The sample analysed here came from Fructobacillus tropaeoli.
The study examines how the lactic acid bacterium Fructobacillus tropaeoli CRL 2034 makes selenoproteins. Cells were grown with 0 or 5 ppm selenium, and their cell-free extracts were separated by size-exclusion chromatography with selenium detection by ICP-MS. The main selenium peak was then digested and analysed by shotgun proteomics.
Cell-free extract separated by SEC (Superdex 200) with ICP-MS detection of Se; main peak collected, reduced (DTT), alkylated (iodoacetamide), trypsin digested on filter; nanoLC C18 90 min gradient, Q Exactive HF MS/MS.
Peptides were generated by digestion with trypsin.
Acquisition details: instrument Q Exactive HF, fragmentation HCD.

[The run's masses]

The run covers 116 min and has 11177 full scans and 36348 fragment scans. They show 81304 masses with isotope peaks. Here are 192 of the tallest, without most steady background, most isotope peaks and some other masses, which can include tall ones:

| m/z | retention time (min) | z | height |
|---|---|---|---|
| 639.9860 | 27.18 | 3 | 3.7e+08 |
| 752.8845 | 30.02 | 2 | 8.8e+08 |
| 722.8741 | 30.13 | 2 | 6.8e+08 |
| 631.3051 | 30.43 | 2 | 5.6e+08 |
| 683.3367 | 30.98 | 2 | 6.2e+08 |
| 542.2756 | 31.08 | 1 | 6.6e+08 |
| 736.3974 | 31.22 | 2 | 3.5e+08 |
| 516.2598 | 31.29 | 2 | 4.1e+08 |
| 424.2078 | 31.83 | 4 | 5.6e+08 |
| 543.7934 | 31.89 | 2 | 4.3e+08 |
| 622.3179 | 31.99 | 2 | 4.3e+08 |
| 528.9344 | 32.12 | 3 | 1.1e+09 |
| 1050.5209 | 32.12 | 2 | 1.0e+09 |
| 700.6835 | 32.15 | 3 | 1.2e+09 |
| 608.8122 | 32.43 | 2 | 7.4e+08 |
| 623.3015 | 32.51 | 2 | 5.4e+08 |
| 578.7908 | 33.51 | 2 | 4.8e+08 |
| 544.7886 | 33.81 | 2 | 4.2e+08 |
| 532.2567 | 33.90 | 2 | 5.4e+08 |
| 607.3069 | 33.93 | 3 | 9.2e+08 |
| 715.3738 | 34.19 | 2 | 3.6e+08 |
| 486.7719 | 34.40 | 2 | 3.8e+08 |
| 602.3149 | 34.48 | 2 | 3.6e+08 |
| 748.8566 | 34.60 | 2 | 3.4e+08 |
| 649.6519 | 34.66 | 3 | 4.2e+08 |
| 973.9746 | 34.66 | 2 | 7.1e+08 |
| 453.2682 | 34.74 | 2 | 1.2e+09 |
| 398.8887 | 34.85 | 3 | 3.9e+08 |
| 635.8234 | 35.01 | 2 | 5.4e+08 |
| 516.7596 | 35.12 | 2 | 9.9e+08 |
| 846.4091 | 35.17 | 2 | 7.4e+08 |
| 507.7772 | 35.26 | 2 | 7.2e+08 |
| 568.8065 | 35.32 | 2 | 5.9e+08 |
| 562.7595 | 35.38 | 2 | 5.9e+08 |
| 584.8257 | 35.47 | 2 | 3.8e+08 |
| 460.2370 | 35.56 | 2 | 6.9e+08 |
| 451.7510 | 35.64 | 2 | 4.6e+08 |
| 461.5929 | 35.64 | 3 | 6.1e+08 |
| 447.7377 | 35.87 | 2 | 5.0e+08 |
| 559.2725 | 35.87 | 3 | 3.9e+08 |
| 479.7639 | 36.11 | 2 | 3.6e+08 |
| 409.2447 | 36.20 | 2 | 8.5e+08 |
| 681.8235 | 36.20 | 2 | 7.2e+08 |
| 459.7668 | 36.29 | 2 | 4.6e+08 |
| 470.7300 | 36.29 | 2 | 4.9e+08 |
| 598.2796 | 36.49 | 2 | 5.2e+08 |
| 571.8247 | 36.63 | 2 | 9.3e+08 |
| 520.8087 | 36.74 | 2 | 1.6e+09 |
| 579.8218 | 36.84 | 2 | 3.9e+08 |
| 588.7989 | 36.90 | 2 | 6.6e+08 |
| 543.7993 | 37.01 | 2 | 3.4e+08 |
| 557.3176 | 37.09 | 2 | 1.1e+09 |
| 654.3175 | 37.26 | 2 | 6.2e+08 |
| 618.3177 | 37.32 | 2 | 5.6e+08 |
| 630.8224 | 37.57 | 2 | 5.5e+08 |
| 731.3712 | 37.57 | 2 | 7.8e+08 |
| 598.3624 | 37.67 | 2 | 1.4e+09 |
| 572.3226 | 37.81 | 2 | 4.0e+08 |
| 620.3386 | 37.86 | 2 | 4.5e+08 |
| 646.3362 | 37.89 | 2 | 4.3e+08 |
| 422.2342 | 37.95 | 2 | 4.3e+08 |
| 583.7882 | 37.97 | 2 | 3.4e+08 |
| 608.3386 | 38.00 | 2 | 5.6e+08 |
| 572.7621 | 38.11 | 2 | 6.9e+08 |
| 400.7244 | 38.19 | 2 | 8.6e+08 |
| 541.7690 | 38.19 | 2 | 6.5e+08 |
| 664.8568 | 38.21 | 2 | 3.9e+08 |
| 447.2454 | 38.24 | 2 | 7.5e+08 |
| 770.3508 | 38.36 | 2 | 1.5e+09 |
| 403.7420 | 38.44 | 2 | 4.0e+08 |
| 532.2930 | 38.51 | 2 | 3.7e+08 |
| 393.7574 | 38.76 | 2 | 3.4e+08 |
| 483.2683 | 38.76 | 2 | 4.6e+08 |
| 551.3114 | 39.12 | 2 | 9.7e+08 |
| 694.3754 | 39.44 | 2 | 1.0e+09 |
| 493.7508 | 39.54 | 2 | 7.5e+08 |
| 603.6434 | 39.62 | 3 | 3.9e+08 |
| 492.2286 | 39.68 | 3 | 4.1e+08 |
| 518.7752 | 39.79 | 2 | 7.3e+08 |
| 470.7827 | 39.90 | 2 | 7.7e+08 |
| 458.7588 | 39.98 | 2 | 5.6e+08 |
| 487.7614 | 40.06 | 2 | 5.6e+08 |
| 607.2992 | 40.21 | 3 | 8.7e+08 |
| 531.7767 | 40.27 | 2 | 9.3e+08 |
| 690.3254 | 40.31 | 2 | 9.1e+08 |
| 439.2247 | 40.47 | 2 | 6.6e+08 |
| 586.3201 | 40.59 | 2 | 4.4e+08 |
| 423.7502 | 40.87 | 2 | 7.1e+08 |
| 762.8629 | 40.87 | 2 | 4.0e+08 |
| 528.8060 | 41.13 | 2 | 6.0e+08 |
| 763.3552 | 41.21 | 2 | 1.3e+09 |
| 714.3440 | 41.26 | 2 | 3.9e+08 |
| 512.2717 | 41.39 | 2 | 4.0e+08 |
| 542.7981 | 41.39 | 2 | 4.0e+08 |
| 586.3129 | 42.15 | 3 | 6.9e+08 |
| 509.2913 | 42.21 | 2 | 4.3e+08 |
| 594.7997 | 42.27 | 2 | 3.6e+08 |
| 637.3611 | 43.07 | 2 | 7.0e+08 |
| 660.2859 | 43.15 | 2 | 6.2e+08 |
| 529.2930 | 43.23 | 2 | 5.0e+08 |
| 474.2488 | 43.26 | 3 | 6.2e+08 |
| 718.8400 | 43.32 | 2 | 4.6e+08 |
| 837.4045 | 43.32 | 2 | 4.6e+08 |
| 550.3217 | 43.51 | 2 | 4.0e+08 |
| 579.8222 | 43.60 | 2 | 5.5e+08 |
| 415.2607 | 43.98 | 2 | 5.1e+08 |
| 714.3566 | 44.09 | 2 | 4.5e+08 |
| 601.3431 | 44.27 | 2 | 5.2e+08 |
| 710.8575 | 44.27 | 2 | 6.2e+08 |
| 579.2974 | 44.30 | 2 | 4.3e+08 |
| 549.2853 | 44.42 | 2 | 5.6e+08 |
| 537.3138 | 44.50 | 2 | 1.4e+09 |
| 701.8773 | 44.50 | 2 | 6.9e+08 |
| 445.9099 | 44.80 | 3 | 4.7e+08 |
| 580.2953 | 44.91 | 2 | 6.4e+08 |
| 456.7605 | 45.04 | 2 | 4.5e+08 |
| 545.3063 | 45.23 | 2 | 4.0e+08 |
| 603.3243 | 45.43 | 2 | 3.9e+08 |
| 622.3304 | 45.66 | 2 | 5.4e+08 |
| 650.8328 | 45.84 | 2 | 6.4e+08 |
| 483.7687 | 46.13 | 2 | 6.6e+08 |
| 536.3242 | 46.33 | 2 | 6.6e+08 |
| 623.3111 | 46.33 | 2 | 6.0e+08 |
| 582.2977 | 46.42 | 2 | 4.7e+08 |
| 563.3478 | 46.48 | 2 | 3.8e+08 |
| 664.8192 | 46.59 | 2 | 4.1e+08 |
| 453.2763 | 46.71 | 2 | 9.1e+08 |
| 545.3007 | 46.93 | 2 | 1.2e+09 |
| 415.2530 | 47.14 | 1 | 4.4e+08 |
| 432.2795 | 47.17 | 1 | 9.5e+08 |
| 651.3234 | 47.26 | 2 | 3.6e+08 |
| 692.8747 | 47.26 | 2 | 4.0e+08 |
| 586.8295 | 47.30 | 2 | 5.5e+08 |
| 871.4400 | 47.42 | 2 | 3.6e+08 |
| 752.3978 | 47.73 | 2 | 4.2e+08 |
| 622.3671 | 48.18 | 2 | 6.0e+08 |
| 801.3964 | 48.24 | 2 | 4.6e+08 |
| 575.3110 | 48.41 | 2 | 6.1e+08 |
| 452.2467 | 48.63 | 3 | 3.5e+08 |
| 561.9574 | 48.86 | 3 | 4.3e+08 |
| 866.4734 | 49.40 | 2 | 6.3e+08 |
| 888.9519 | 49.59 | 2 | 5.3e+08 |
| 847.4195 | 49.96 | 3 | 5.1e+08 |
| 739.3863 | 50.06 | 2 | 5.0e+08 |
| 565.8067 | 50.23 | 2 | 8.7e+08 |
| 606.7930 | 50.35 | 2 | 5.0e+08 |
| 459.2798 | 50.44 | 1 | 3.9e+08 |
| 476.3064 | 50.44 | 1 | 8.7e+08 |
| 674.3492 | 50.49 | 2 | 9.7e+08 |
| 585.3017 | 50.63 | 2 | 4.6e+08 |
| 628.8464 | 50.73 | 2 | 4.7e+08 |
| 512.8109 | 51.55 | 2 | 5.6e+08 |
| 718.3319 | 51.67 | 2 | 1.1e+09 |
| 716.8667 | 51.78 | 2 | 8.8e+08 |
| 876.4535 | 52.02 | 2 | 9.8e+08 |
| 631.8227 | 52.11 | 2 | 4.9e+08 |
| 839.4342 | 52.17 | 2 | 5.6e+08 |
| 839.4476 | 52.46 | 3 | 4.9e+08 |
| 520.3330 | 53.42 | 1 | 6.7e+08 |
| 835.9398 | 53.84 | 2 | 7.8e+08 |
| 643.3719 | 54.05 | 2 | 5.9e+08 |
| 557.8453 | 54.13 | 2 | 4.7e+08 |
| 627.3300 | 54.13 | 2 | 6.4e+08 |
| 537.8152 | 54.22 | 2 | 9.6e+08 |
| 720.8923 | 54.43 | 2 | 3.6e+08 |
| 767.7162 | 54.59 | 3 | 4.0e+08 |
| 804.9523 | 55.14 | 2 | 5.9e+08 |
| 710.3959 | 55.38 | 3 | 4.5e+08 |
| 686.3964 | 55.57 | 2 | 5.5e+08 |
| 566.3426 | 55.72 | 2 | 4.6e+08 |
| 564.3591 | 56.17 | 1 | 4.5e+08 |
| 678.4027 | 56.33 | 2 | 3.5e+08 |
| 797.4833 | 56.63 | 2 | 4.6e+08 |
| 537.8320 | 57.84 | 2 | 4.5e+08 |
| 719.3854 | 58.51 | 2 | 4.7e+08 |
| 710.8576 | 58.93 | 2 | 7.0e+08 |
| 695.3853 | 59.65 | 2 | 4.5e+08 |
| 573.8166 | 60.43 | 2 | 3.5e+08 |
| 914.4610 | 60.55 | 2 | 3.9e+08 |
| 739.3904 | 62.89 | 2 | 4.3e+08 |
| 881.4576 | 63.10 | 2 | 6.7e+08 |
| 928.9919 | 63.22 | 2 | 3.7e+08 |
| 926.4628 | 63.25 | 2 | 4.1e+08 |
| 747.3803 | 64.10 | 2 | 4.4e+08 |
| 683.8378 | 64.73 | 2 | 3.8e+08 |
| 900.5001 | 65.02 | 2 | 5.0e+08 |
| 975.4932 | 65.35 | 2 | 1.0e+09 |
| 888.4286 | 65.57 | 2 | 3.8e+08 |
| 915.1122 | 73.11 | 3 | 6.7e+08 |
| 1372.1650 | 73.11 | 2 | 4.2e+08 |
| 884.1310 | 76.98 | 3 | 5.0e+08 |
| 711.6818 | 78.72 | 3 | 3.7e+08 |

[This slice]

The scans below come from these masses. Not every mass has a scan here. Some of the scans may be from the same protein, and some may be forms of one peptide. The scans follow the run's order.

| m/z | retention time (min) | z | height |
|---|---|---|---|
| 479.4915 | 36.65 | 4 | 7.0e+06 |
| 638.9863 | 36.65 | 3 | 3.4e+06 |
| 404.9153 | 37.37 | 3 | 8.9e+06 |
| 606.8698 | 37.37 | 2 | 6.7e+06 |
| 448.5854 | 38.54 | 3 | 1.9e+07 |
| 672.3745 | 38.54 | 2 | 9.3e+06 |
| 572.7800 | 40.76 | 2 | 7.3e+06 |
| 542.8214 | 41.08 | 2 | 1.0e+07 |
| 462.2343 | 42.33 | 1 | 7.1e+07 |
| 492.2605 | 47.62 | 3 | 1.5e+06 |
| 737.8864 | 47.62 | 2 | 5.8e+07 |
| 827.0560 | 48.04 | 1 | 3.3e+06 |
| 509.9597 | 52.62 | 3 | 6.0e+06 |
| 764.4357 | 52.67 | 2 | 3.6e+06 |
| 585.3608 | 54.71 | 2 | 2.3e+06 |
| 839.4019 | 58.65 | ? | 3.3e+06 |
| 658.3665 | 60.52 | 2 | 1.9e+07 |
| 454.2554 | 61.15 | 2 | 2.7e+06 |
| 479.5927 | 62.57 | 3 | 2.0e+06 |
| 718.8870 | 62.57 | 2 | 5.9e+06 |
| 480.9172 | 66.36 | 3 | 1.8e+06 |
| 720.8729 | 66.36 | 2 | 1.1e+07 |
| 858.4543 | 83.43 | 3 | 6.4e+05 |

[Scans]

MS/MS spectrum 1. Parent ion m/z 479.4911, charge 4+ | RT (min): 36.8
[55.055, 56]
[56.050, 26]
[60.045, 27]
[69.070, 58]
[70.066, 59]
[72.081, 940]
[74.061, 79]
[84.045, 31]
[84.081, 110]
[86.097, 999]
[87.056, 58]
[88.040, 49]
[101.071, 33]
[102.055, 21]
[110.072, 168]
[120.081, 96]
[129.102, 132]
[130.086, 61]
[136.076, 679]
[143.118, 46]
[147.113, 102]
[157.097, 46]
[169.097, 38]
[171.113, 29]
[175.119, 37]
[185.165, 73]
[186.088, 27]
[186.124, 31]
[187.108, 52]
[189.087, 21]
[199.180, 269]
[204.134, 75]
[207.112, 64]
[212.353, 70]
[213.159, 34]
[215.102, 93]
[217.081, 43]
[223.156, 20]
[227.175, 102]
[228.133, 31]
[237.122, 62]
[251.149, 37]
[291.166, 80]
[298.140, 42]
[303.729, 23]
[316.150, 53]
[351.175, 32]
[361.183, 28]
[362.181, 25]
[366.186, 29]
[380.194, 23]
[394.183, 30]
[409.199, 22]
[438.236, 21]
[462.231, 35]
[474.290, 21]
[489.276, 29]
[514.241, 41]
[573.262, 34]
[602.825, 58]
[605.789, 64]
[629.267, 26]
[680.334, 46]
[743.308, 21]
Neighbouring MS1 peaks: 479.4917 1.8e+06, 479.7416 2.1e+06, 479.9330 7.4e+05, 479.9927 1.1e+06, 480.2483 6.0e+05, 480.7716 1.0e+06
Best hit: IIVDTYGGAAHHGGGAFSGK
Match probability: 0.90
Lower-ranked matches: none close
From: S-adenosylmethionine synthase (metK, A0A3F3H9U2)
Identified fragments:
60.045 → imm S
72.081 → imm V
74.061 → y1^2+
84.081 → imm K-17
86.097 → imm L/I
88.040 → imm D
110.072 → imm H
120.081 → imm F
129.102 → y1-18
130.086 → y1-17
136.076 → imm Y
147.113 → y1
185.165 → int IV-28
186.088 → int GGA
186.124 → y2-18
187.108 → y2-17
189.087 → int DT-28
199.180 → a2
204.134 → y2
213.159 → int IV
215.102 → int VD
217.081 → int DT
227.175 → b2
291.166 → y3
298.140 → int VDT-18
316.150 → int VDT
409.199 → y9^2+
438.236 → y4
605.789 → y14^2+
680.334 → y8

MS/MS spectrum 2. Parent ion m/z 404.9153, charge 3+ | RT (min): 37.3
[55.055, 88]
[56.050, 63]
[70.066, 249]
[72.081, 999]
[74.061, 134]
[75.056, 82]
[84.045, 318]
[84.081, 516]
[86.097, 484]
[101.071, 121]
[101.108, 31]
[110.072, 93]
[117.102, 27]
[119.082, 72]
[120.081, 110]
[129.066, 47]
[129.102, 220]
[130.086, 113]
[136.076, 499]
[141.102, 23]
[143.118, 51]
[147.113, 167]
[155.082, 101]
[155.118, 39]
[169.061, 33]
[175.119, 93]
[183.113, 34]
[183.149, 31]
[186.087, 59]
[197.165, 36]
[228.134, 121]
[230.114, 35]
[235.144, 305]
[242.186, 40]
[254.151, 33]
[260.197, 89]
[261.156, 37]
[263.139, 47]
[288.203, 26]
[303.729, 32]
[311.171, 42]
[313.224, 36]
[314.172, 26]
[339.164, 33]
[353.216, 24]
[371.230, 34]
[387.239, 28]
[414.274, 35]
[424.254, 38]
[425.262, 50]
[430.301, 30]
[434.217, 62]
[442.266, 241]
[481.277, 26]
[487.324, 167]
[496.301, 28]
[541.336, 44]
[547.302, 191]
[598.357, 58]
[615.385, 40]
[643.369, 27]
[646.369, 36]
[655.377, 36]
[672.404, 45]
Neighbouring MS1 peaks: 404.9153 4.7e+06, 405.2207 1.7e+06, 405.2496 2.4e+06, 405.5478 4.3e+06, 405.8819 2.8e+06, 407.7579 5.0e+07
Best hit: KLEAVGQGGLIK
Match probability: 0.99
Lower-ranked matches: none close
From: OmpR family (R53137_KAKDMLNK_00769, A0ABN9YR67)
Identified fragments:
72.081 → imm V
74.061 → y1^2+
84.045 → imm E-18
84.081 → imm K-17
86.097 → imm L/I
101.071 → imm Q
101.108 → a1
129.102 → y1-18
130.086 → y1-17
147.113 → y1
228.134 → int AVG
242.186 → b2
260.197 → y2
314.172 → int LEA
353.216 → b3-18
371.230 → b3
414.274 → a4
424.254 → b4-18
430.301 → y4
442.266 → b4
487.324 → y5
541.336 → b5
598.357 → b6
615.385 → y6
655.377 → y7-17
672.404 → y7

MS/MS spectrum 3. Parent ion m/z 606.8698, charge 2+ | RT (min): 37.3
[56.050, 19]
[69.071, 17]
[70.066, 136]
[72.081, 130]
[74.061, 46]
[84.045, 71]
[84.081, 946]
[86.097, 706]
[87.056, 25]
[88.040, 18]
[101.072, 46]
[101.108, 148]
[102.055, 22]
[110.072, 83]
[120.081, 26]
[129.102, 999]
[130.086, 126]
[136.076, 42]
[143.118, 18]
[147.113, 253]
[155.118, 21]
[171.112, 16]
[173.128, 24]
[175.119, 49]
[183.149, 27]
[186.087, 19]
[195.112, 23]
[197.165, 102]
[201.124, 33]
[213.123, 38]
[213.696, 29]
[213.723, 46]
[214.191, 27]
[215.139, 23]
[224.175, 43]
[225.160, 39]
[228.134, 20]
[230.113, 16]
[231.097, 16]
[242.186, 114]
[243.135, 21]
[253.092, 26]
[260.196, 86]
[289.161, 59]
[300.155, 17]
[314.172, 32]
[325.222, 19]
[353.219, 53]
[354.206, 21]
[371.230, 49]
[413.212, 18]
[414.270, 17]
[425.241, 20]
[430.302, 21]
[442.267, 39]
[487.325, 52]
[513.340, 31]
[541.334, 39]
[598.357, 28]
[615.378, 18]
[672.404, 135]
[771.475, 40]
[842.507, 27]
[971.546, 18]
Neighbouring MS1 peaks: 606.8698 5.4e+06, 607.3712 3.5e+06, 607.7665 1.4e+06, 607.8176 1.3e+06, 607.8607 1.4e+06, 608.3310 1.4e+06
Same neutral mass as scan 2, at another charge and at about the same time. The peaks in common include scan 2's b5, b6, y1, y2, y4, y5, y6 and y7.
Best hit: KLEAVGQGGLIK
Match probability: 0.99
Lower-ranked matches: none close
From: OmpR family (R53137_KAKDMLNK_00769, A0ABN9YR67)
Identified fragments:
72.081 → imm V
84.045 → imm E-18
84.081 → imm K-17
86.097 → imm L/I
101.072 → imm Q
101.108 → a1
102.055 → imm E
129.102 → y1-18
130.086 → y1-17
143.118 → int AV-28
147.113 → y1
171.112 → int AV
186.087 → int GQ
214.191 → a2
215.139 → int LE-28
224.175 → b2-18
225.160 → b2-17
228.134 → int AVG
242.186 → b2
243.135 → int LE
260.196 → y2
300.155 → int EAV
314.172 → int LEA
353.219 → b3-18
354.206 → b3-17
371.230 → b3
414.270 → a4
425.241 → b4-17
430.302 → y4
442.267 → b4
487.325 → y5
513.340 → a5
541.334 → b5
598.357 → b6
615.378 → y6
672.404 → y7
771.475 → y8
842.507 → y9
971.546 → y10

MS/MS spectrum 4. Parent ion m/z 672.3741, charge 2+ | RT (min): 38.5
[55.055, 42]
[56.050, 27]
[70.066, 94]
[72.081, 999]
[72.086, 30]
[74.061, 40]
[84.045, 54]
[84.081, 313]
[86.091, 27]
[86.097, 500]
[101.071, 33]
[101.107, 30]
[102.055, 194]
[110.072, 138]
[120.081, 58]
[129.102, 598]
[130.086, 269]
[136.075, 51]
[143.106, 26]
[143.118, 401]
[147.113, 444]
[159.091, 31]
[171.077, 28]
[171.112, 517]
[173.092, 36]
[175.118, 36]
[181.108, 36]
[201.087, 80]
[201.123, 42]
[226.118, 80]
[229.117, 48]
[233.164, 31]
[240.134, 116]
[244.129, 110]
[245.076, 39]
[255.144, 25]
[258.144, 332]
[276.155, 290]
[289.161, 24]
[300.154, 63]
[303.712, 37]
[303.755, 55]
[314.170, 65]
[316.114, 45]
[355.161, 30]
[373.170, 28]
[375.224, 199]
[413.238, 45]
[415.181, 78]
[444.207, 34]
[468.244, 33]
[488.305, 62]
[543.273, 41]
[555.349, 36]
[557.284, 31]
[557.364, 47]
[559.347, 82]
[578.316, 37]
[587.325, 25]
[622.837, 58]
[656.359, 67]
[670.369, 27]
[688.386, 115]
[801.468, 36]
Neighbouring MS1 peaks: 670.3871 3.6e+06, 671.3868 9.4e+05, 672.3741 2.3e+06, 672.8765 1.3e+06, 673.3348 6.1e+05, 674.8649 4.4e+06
Best hit: VAEDKIEAIVEK
Match probability: 0.99
Lower-ranked matches: none close
From: S-adenosylmethionine synthase (metK, A0A3F3H9U2)
Identified fragments:
72.081 → imm V
84.045 → imm E-18
84.081 → imm K-17
86.097 → imm L/I
101.107 → imm K
102.055 → imm E
129.102 → y1-18
130.086 → y1-17
143.118 → a2
147.113 → y1
171.112 → b2
173.092 → int AE-28
201.087 → int AE
201.123 → int VE-28
229.117 → int VE
244.129 → int DK
245.076 → int ED
258.144 → y2-18
276.155 → y2
300.154 → b3
314.170 → int IEA
316.114 → int AED
355.161 → int EDK-18
373.170 → int EDK
375.224 → y3
413.238 → int EAIV
415.181 → b4
444.207 → int AEDK
488.305 → y4
543.273 → b5
559.347 → y5
578.316 → y10-18^2+
587.325 → y10^2+
622.837 → y11^2+
656.359 → b6
670.369 → y6-18
688.386 → y6
801.468 → y7

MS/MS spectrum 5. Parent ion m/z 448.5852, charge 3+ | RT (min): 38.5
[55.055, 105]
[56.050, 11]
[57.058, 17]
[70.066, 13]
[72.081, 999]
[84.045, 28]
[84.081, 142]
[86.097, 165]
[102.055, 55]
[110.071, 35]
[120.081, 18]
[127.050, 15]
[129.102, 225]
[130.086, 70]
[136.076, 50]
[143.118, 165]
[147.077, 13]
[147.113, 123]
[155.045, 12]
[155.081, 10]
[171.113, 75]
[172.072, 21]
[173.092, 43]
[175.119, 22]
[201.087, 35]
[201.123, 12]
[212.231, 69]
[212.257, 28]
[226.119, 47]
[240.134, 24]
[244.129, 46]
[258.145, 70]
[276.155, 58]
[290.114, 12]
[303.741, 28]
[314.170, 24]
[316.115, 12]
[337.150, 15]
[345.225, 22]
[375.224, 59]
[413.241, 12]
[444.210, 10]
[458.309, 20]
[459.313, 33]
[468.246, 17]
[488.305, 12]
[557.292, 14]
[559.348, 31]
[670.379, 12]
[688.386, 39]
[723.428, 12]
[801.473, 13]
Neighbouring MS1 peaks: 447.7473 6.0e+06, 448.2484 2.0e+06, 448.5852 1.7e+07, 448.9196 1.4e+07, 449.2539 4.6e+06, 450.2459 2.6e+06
The same neutral mass as scan 4, in a different charge state and at about the same time. The peaks in common include scan 4's b2, y1, y2, y3, y4, y5, y6 and y7.
Best hit: VAEDKIEAIVEK
Match probability: 0.99
Lower-ranked matches: none close
From: S-adenosylmethionine synthase (metK, A0A3F3H9U2)
Identified fragments:
72.081 → imm V
84.045 → imm E-18
84.081 → imm K-17
86.097 → imm L/I
102.055 → imm E
129.102 → y1-18
130.086 → y1-17
143.118 → a2
147.113 → y1
171.113 → b2
173.092 → int AE-28
201.087 → int AE
244.129 → int DK
258.145 → y2-18
276.155 → y2
314.170 → int IEA
316.115 → int AED
375.224 → y3
413.241 → int EAIV
444.210 → int AEDK
488.305 → y4
559.348 → y5
670.379 → y6-18
688.386 → y6
801.473 → y7

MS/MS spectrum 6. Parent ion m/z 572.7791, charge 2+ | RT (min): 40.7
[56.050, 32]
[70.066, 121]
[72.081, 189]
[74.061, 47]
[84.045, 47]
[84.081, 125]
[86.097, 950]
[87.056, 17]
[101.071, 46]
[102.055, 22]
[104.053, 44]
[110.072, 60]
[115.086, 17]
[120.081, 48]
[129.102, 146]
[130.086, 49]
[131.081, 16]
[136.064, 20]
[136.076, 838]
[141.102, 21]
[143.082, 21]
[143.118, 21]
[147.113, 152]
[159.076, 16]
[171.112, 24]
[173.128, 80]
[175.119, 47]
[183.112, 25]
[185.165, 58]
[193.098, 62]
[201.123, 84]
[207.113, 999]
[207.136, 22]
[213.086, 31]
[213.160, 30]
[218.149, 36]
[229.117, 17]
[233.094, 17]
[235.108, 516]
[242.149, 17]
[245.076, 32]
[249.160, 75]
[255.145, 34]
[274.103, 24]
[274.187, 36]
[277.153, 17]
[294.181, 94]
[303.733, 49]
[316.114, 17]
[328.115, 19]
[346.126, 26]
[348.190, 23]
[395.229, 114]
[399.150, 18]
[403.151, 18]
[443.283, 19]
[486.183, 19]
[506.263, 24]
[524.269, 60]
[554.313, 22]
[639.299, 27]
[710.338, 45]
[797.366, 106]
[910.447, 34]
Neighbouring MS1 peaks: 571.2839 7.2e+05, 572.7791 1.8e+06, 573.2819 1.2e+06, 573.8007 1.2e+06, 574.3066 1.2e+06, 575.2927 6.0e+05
Best hit: AYLSADETFK
Match probability: 0.99
Lower-ranked matches: none close
From: Uncharacterized protein (FTRO_0050250, A0A3F3H3T0)
Identified fragments:
74.061 → imm T
84.045 → imm E-18
84.081 → imm K-17
86.097 → imm L/I
102.055 → imm E
120.081 → imm F
129.102 → y1-18
130.086 → y1-17
131.081 → int SA-28
136.076 → imm Y
147.113 → y1
159.076 → int SA
173.128 → int LS-28
183.112 → int LS-18
201.123 → int LS
207.113 → a2
235.108 → b2
245.076 → int DE
274.103 → int SAD
277.153 → y2-17
294.181 → y2
316.114 → int ADE
328.115 → int DET-18
346.126 → int DET
348.190 → b3
395.229 → y3
506.263 → b5
524.269 → y4
639.299 → y5
710.338 → y6
797.366 → y7
910.447 → y8

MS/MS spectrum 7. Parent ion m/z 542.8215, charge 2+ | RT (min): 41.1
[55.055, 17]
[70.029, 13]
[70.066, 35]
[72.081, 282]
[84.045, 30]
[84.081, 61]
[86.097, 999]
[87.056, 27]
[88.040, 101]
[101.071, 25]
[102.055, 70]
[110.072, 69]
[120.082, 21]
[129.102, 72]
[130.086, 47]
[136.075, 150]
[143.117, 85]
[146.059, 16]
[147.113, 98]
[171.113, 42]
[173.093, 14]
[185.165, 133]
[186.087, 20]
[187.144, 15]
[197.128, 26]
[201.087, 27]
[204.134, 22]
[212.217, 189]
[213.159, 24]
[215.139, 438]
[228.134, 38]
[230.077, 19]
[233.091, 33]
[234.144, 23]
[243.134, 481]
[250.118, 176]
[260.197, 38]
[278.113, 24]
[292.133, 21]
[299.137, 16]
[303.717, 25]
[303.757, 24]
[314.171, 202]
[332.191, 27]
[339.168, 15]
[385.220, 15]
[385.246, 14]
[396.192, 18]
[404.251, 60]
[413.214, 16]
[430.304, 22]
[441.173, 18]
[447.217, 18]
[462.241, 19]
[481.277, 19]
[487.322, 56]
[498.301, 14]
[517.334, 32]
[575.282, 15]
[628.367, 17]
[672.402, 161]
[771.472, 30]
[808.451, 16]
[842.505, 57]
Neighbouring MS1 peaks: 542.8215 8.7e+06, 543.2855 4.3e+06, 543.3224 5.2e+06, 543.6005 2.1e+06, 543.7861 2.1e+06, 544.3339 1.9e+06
Compared with scan 2, this peptide measures about 128.10 Da lighter. The peaks in common include scan 2's y1, y2, y4, y5 and y7. Shifted by that mass: scan 2's b3 to 243.134 (b2 here), b4 to 314.171 (b3 here).
Best hit: LEAVGQGGLIK
Match probability: 0.99
Lower-ranked matches: none close
From: OmpR family (R53137_KAKDMLNK_00769, A0ABN9YR67)
Identified fragments:
72.081 → imm V
84.045 → imm E-18
84.081 → imm K-17
86.097 → imm L/I
101.071 → imm Q
102.055 → imm E
129.102 → y1-18
130.086 → y1-17
143.117 → int AV-28
147.113 → y1
171.113 → int AV
173.093 → int EA-28
186.087 → int GQ
201.087 → int EA
215.139 → a2
228.134 → int AVG
243.134 → b2
260.197 → y2
314.171 → b3
430.304 → y4
487.322 → y5
672.402 → y7
771.472 → y8
842.505 → y9
Probably co-isolated: NYYQIGLSK (2+), giving y2 234.144, b2 278.113, y4 404.251, b3 441.173, y5 517.334, y7 808.451

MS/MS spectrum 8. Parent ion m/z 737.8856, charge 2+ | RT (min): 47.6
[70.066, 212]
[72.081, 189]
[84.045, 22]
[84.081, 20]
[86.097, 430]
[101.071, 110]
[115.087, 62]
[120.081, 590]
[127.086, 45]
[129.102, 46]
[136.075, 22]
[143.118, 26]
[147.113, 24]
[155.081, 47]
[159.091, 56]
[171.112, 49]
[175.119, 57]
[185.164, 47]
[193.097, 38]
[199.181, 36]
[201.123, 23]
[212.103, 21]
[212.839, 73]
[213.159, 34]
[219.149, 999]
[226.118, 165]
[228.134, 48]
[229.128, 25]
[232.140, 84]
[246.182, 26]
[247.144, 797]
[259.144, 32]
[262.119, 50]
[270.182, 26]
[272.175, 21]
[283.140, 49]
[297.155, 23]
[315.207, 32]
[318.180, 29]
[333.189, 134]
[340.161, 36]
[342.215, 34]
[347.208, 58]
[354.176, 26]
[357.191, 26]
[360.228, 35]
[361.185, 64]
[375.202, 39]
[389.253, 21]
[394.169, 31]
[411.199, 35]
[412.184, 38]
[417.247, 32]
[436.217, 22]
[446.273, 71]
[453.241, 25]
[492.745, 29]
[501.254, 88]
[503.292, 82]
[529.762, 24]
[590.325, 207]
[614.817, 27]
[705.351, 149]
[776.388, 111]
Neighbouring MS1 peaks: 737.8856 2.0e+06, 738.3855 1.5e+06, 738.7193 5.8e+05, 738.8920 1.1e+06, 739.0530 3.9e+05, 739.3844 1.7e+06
Best hit: FVLGGPQADSGLTGR
Match probability: 0.99
Lower-ranked matches: none close
From: S-adenosylmethionine synthase (metK, A0A3F3H9U2)
Identified fragments:
70.066 → imm P
72.081 → imm V
84.045 → imm Q-17
86.097 → imm L/I
101.071 → imm Q
120.081 → imm F
127.086 → int GP-28
143.118 → int LG-28
155.081 → int GP
171.112 → int LG
175.119 → y1
185.164 → int VL-28
212.103 → int GGP
213.159 → int VL
219.149 → a2
226.118 → int PQ
228.134 → int LGG
232.140 → y2
247.144 → b2
270.182 → int VLG
283.140 → int GPQ
297.155 → int PQA
333.189 → y3
340.161 → int GGPQ
342.215 → b3-18
354.176 → int GPQA
360.228 → b3
389.253 → a4
412.184 → int PQAD
417.247 → b4
446.273 → y4
492.745 → y10-17^2+
501.254 → y10^2+
503.292 → y5
529.762 → y11^2+
590.325 → y6
614.817 → y13^2+
705.351 → y7
776.388 → y8

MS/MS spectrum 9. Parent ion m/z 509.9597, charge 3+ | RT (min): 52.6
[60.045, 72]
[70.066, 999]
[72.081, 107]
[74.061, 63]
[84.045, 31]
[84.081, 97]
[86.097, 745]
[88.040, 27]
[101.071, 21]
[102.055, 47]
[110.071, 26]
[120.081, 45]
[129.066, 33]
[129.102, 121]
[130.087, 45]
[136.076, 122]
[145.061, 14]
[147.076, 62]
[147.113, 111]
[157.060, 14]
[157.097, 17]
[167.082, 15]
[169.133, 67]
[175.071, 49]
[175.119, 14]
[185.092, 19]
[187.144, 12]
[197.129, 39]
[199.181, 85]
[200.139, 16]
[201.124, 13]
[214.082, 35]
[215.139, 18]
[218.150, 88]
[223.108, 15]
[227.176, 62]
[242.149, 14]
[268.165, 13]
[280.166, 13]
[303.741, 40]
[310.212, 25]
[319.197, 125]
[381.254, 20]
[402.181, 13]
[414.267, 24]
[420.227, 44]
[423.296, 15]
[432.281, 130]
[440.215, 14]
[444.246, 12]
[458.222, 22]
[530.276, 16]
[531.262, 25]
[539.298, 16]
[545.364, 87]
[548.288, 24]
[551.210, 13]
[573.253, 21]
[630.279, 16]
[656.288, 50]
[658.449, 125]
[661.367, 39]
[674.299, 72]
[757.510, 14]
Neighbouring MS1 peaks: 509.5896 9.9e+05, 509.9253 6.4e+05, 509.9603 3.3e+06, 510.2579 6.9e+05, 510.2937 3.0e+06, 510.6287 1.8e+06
Best hit: DDKVDTPVLILTAK
Match probability: 0.99
Lower-ranked matches: none close
From: OmpR family (R53137_KAKDMLNK_00769, A0ABN9YR67)
Identified fragments:
70.066 → imm P
72.081 → imm V
74.061 → y1^2+
84.081 → imm K-17
86.097 → imm L/I
88.040 → a1
129.102 → y1-18
130.087 → y1-17
147.113 → y1
169.133 → int PV-28
187.144 → int LT-28
197.129 → int PV
199.181 → int LI-28
200.139 → y2-18
201.124 → y2-17
215.139 → int LT
218.150 → y2
227.176 → int LI
310.212 → int PVL
319.197 → y3
414.267 → y4-18
423.296 → int PVLI
432.281 → y4
440.215 → b4-18
444.246 → int KVDT
458.222 → b4
545.364 → y5
573.253 → b5
656.288 → b6-18
658.449 → y6
674.299 → b6

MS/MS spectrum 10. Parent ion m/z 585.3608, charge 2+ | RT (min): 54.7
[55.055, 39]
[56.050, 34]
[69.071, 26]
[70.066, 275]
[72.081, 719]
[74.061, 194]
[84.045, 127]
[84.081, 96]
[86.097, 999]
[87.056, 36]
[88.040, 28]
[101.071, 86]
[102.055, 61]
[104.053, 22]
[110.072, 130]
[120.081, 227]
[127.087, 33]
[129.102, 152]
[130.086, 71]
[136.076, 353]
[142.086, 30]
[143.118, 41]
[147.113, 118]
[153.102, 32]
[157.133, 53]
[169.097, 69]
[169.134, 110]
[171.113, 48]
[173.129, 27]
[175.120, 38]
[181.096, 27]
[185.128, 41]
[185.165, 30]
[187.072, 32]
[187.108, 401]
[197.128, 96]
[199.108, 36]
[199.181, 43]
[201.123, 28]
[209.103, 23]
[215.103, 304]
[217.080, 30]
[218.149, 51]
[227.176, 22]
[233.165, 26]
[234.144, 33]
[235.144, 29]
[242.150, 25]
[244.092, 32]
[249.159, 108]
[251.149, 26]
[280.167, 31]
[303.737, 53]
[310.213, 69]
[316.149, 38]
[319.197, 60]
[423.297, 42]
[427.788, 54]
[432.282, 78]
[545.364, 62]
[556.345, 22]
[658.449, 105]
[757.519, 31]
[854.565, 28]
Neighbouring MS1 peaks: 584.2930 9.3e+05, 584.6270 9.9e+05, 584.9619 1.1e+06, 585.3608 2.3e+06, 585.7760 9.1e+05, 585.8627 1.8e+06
Against scan 9, the neutral mass is about 358.15 Da lighter. The peaks in common include scan 9's y1, y2, y3, y4, y5 and y6. Shifted by that mass: that scan's b5 to 215.103 (b2 here), b6 to 316.149 (b3 here).
Best hit: VDTPVLILTAK
Match probability: 0.99
Lower-ranked matches: none close
From: OmpR family (R53137_KAKDMLNK_00769, A0ABN9YR67)
Identified fragments:
70.066 → imm P
72.081 → imm V
74.061 → imm T
84.081 → imm K-17
86.097 → imm L/I
88.040 → imm D
129.102 → y1-18
130.086 → y1-17
147.113 → y1
169.134 → int PV-28
171.113 → int TP-28
181.096 → int TP-18
187.108 → a2
197.128 → int PV
199.108 → int TP
199.181 → int LI-28
201.123 → y2-17
215.103 → b2
217.080 → int DT
218.149 → y2
227.176 → int LI
310.213 → int PVL
316.149 → b3
319.197 → y3
423.297 → int PVLI
427.788 → y8^2+
432.282 → y4
545.364 → y5
658.449 → y6
757.519 → y7
854.565 → y8

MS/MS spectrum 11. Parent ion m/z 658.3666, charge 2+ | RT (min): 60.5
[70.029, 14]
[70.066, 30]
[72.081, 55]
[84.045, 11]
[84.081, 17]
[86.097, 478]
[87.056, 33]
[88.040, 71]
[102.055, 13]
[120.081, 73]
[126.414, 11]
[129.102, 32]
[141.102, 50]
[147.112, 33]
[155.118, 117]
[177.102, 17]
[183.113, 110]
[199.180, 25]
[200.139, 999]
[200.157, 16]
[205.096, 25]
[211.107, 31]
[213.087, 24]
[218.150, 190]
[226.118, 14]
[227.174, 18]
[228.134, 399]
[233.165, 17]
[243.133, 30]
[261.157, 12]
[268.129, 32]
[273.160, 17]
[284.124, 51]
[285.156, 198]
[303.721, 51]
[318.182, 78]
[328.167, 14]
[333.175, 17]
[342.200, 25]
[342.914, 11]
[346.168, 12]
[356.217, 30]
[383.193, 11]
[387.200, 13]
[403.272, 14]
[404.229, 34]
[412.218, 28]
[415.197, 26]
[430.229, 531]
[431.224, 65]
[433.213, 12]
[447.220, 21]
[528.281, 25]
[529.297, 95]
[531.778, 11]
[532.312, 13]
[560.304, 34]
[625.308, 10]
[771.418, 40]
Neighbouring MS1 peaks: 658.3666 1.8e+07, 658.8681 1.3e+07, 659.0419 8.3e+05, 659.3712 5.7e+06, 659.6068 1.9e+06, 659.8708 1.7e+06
Best hit: NIGFILEVPDAK
Match probability: 0.99
Lower-ranked matches: none close
From: OmpR family (R53137_KAKDMLNK_00769, A0ABN9YR67)
Identified fragments:
70.066 → imm P
72.081 → imm V
84.045 → imm E-18
84.081 → imm K-17
86.097 → imm L/I
87.056 → a1
88.040 → imm D
102.055 → imm E
120.081 → imm F
129.102 → y1-18
147.112 → y1
177.102 → int GF-28
199.180 → int IL-28
200.139 → a2
205.096 → int GF
211.107 → b2-17
213.087 → int PD
218.150 → y2
227.174 → int IL
228.134 → b2
233.165 → int FI-28
243.133 → int LE
261.157 → int FI
268.129 → b3-17
284.124 → int PDA
285.156 → b3
318.182 → int IGF
333.175 → y3
342.200 → int LEV
356.217 → int ILE
383.193 → int VPDA
412.218 → y4-18
415.197 → b4-17
430.229 → y4
528.281 → b5-17
529.297 → y5
771.418 → y7

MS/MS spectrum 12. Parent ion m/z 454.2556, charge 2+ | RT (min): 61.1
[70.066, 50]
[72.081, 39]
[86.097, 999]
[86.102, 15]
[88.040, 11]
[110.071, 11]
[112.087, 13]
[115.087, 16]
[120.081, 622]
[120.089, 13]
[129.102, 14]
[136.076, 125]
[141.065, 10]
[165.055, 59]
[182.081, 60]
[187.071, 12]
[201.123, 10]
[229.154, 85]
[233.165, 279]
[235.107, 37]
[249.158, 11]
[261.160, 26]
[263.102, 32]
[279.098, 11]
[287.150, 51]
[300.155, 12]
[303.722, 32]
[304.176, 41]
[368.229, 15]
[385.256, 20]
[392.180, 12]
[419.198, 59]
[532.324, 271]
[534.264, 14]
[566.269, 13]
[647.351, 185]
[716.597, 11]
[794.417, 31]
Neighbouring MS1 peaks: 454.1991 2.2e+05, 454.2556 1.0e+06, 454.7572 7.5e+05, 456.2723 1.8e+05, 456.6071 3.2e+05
Best hit: LFDFRPL
Match probability: 0.98
Lower-ranked matches: none close
From: S-adenosylmethionine synthase (metK, A0A3F3H9U2)
Identified fragments:
70.066 → imm P
86.097 → imm L/I
88.040 → imm D
112.087 → imm R-17
120.081 → imm F
229.154 → y2
233.165 → a2
235.107 → int FD-28
261.160 → b2
263.102 → int FD
304.176 → int FR
368.229 → y3-17
385.256 → y3
532.324 → y4
566.269 → int FDFR
647.351 → y5
794.417 → y6

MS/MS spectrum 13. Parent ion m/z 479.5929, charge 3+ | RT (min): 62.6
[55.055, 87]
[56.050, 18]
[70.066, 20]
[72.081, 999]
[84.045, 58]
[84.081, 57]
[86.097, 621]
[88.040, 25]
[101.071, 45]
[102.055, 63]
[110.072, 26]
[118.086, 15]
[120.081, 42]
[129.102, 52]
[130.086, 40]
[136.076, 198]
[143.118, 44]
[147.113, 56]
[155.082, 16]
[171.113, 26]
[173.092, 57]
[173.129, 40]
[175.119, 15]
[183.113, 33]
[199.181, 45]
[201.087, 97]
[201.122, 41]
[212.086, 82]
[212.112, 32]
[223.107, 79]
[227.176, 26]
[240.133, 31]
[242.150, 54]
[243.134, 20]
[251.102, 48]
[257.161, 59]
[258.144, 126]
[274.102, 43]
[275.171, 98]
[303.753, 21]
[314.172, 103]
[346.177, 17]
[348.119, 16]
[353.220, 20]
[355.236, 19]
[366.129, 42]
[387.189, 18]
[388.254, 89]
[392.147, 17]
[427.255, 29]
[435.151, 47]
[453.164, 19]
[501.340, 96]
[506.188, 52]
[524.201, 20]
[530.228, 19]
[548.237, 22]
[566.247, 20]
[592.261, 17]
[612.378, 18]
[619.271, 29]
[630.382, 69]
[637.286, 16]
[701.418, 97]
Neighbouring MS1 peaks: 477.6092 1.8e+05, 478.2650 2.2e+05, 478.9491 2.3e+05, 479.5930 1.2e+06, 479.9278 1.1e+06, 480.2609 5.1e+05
Best hit: LSYSDAVAELLQK
Match probability: 0.99
Lower-ranked matches: none close
From: Uncharacterized protein (FTRO_0050250, A0A3F3H3T0)
Identified fragments:
72.081 → imm V
84.045 → imm E-18
84.081 → imm K-17
86.097 → imm L/I
88.040 → imm D
101.071 → imm Q
102.055 → imm E
129.102 → y1-18
130.086 → y1-17
136.076 → imm Y
143.118 → int AV-28
147.113 → y1
171.113 → int AV
173.092 → int AE-28
173.129 → a2
183.113 → b2-18
199.181 → int LL-28
201.087 → int AE
201.122 → b2
223.107 → int SY-28
227.176 → int LL
242.150 → int LQ
243.134 → int EL
251.102 → int SY
257.161 → y2-18
258.144 → y2-17
274.102 → int SDA
275.171 → y2
314.172 → int AEL
346.177 → b3-18
348.119 → int YSD-18
355.236 → int LLQ
366.129 → int YSD
388.254 → y3
427.255 → int AELL
453.164 → int SYSD
501.340 → y4
548.237 → b5-18
566.247 → b5
612.378 → y5-18
619.271 → b6-18
630.382 → y5
637.286 → b6
701.418 → y6

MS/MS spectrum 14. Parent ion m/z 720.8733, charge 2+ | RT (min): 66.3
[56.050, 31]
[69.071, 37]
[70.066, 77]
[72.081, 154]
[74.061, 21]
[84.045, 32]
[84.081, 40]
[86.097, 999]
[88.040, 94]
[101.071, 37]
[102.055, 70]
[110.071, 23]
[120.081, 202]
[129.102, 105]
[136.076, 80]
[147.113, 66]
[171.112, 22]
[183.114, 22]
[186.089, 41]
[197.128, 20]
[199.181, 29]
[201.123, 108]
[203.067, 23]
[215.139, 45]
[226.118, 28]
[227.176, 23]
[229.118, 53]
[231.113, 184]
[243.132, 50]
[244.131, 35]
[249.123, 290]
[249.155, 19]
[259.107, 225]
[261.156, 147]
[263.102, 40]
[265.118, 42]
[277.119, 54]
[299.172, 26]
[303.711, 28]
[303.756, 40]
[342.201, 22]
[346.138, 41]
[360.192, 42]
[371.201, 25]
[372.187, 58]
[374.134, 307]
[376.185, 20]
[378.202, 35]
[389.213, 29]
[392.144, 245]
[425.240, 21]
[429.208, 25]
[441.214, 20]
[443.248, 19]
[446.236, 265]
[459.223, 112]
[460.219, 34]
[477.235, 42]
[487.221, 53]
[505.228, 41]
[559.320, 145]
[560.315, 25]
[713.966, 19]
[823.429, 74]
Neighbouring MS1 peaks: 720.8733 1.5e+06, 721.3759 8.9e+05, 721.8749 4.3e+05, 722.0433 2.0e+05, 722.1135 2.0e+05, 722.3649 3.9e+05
Best hit: EFDILTYLGQNK
Match probability: 0.99
Lower-ranked matches: none close
From: OmpR family (R53137_KAKDMLNK_00769, A0ABN9YR67)
Identified fragments:
74.061 → imm T
84.045 → imm E-18
84.081 → imm K-17
86.097 → imm L/I
88.040 → imm D
101.071 → imm Q
102.055 → a1
120.081 → imm F
129.102 → y1-18
136.076 → imm Y
147.113 → y1
171.112 → int LG
186.089 → int GQ
197.128 → int LT-18
199.181 → int IL-28
201.123 → int DI-28
215.139 → int LT
227.176 → int IL
229.118 → int DI
244.131 → y2-17
249.123 → a2
259.107 → b2-18
261.156 → y2
263.102 → int FD
265.118 → int TY
277.119 → b2
299.172 → int LGQ
342.201 → int DIL
360.192 → int LTY-18
371.201 → y3-18
372.187 → y3-17
374.134 → b3-18
376.185 → int FDI
378.202 → int LTY
389.213 → y3
392.144 → b3
429.208 → y4-17
443.248 → int DILT
446.236 → y4
477.235 → a4
487.221 → b4-18
505.228 → b4
559.320 → y5
823.429 → y7

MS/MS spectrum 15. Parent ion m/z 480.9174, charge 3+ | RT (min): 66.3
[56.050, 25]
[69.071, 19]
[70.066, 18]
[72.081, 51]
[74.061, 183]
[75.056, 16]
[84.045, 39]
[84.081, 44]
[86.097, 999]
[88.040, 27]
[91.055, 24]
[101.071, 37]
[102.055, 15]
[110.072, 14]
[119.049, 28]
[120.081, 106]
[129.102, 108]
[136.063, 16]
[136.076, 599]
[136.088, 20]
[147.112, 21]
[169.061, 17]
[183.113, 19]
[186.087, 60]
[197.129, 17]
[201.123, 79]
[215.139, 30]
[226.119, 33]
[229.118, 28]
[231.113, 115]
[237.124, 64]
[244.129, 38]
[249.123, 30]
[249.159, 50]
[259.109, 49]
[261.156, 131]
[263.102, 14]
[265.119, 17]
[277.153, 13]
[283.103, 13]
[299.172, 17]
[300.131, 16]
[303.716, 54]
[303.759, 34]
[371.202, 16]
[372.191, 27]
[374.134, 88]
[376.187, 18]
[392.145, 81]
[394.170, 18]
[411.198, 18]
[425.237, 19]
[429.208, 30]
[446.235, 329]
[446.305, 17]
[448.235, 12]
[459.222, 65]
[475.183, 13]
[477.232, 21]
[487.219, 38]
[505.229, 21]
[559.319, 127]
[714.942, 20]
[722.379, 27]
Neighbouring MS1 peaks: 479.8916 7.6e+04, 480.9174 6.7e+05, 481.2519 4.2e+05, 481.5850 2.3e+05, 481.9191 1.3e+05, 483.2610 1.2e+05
The same neutral mass as scan 14, at another charge and at about the same time. Recurring here: scan 14's b3, b4, y1, y2, y4 and y5.
Best hit: EFDILTYLGQNK
Match probability: 0.99
Lower-ranked matches: none close
From: OmpR family (R53137_KAKDMLNK_00769, A0ABN9YR67)
Identified fragments:
74.061 → y1^2+
84.045 → imm E-18
84.081 → imm K-17
86.097 → imm L/I
88.040 → imm D
101.071 → imm Q
102.055 → a1
120.081 → imm F
129.102 → y1-18
136.076 → imm Y
147.112 → y1
186.087 → int GQ
197.129 → int LT-18
201.123 → int DI-28
215.139 → int LT
229.118 → int DI
237.124 → int TY-28
244.129 → y2-17
249.123 → a2
249.159 → int YL-28
259.109 → b2-18
261.156 → y2
263.102 → int FD
265.119 → int TY
277.153 → int YL
299.172 → int LGQ
300.131 → int GQN
371.202 → y3-18
372.191 → y3-17
374.134 → b3-18
376.187 → int FDI
392.145 → b3
429.208 → y4-17
446.235 → y4
477.232 → a4
487.219 → b4-18
505.229 → b4
559.319 → y5
722.379 → y6

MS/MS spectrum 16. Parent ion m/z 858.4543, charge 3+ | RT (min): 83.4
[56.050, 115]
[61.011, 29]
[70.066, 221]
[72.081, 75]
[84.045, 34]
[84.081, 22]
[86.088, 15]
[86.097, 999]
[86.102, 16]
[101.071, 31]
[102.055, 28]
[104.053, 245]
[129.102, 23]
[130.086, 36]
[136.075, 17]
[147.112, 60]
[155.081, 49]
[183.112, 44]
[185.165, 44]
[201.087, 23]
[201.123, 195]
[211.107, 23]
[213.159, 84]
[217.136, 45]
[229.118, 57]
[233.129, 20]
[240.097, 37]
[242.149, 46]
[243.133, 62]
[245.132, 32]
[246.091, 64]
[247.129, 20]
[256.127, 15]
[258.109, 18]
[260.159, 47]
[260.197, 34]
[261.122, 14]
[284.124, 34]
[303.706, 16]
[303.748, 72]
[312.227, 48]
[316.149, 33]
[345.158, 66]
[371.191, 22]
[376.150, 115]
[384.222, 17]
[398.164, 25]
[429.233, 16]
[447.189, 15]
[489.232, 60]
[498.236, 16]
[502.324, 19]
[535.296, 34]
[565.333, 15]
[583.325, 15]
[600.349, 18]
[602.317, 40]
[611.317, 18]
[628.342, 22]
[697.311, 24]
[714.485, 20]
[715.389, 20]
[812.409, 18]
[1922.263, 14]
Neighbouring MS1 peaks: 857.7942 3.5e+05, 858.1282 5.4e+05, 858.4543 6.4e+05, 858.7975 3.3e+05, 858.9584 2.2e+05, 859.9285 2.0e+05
Best hit: EVPYDLIISDLMLPGEN(+0.98)GLEIIK at M+1
Match probability: 0.45
Lower-ranked matches: EVPYDLIISDLMLPGENGLEIIK at M+2 (prob. 0.05)
The extra dalton could be deamidation or an isotope peak.
From: OmpR family (R53137_KAKDMLNK_00769, A0ABN9YR67), if the peptide is right
Identified fragments for the first candidate:
70.066 → imm P
72.081 → imm V
84.045 → imm E-18
84.081 → imm K-17
86.097 → imm L/I
102.055 → a1
104.053 → imm M
129.102 → y1-18
130.086 → y1-17
136.075 → imm Y
147.112 → y1
155.081 → int PG
201.123 → a2
211.107 → b2-18
217.136 → int LM-28
229.118 → b2
233.129 → int PY-28
243.133 → int LE
245.132 → int LM
260.197 → y2
261.122 → int PY
284.124 → int PGE
316.149 → int ISD
376.150 → int PYD
429.233 → int IISD
447.189 → int SDLM
489.232 → b4
502.324 → y4
583.325 → y11-18^2+
602.317 → int PYDLI
812.409 → b7-18

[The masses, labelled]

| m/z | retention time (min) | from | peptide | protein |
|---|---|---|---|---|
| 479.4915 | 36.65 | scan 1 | IIVDTYGGAAHHGGGAFSGK | metK |
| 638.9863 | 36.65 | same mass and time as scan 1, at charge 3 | IIVDTYGGAAHHGGGAFSGK | metK |
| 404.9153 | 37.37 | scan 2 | KLEAVGQGGLIK | OmpR family (A0ABN9YR67) |
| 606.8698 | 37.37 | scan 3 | KLEAVGQGGLIK | OmpR family (A0ABN9YR67) |
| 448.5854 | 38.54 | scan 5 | VAEDKIEAIVEK | metK |
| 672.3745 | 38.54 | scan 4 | VAEDKIEAIVEK | metK |
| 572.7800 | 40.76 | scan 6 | AYLSADETFK | Uncharacterized protein (A0A3F3H3T0) |
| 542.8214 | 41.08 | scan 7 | LEAVGQGGLIK | OmpR family (A0ABN9YR67) |
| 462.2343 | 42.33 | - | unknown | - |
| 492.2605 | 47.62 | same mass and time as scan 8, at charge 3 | FVLGGPQADSGLTGR | metK |
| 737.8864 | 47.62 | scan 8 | FVLGGPQADSGLTGR | metK |
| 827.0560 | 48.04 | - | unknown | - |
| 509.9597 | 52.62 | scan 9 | DDKVDTPVLILTAK | OmpR family (A0ABN9YR67) |
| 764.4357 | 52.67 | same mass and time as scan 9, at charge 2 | DDKVDTPVLILTAK | OmpR family (A0ABN9YR67) |
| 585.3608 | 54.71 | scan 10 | VDTPVLILTAK | OmpR family (A0ABN9YR67) |
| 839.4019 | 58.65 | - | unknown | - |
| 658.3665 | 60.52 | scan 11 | NIGFILEVPDAK | OmpR family (A0ABN9YR67) |
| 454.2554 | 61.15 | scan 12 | LFDFRPL | metK |
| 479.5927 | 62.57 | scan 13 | LSYSDAVAELLQK | Uncharacterized protein (A0A3F3H3T0) |
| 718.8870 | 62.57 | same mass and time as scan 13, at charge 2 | LSYSDAVAELLQK | Uncharacterized protein (A0A3F3H3T0) |
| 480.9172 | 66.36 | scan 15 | EFDILTYLGQNK | OmpR family (A0ABN9YR67) |
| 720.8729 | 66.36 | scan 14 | EFDILTYLGQNK | OmpR family (A0ABN9YR67) |
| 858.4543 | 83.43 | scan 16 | EVPYDLIISDLMLPGEN(+0.98)GLEIIK at M+1 (only a guess) | OmpR family (A0ABN9YR67), if the peptide is right |

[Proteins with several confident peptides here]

- Scans 1, 4, 5, 8 and 12: 4 peptides of S-adenosylmethionine synthase (metK, A0A3F3H9U2). These scans cover residues 233-247, 249-268 and 323-341 of its 385 residues.
- Scans 2, 3, 7, 9, 10, 11, 14 and 15: 6 peptides of OmpR family (R53137_KAKDMLNK_00769, A0ABN9YR67). These scans cover residues 71-84, 158-169, 204-215 and 219-230 of its 232 residues. Scan 16 may belong here too.
- Scans 6 and 13: 2 peptides of Uncharacterized protein (FTRO_0050250, A0A3F3H3T0). These scans cover residues 14-26 and 157-166 of its 177 residues.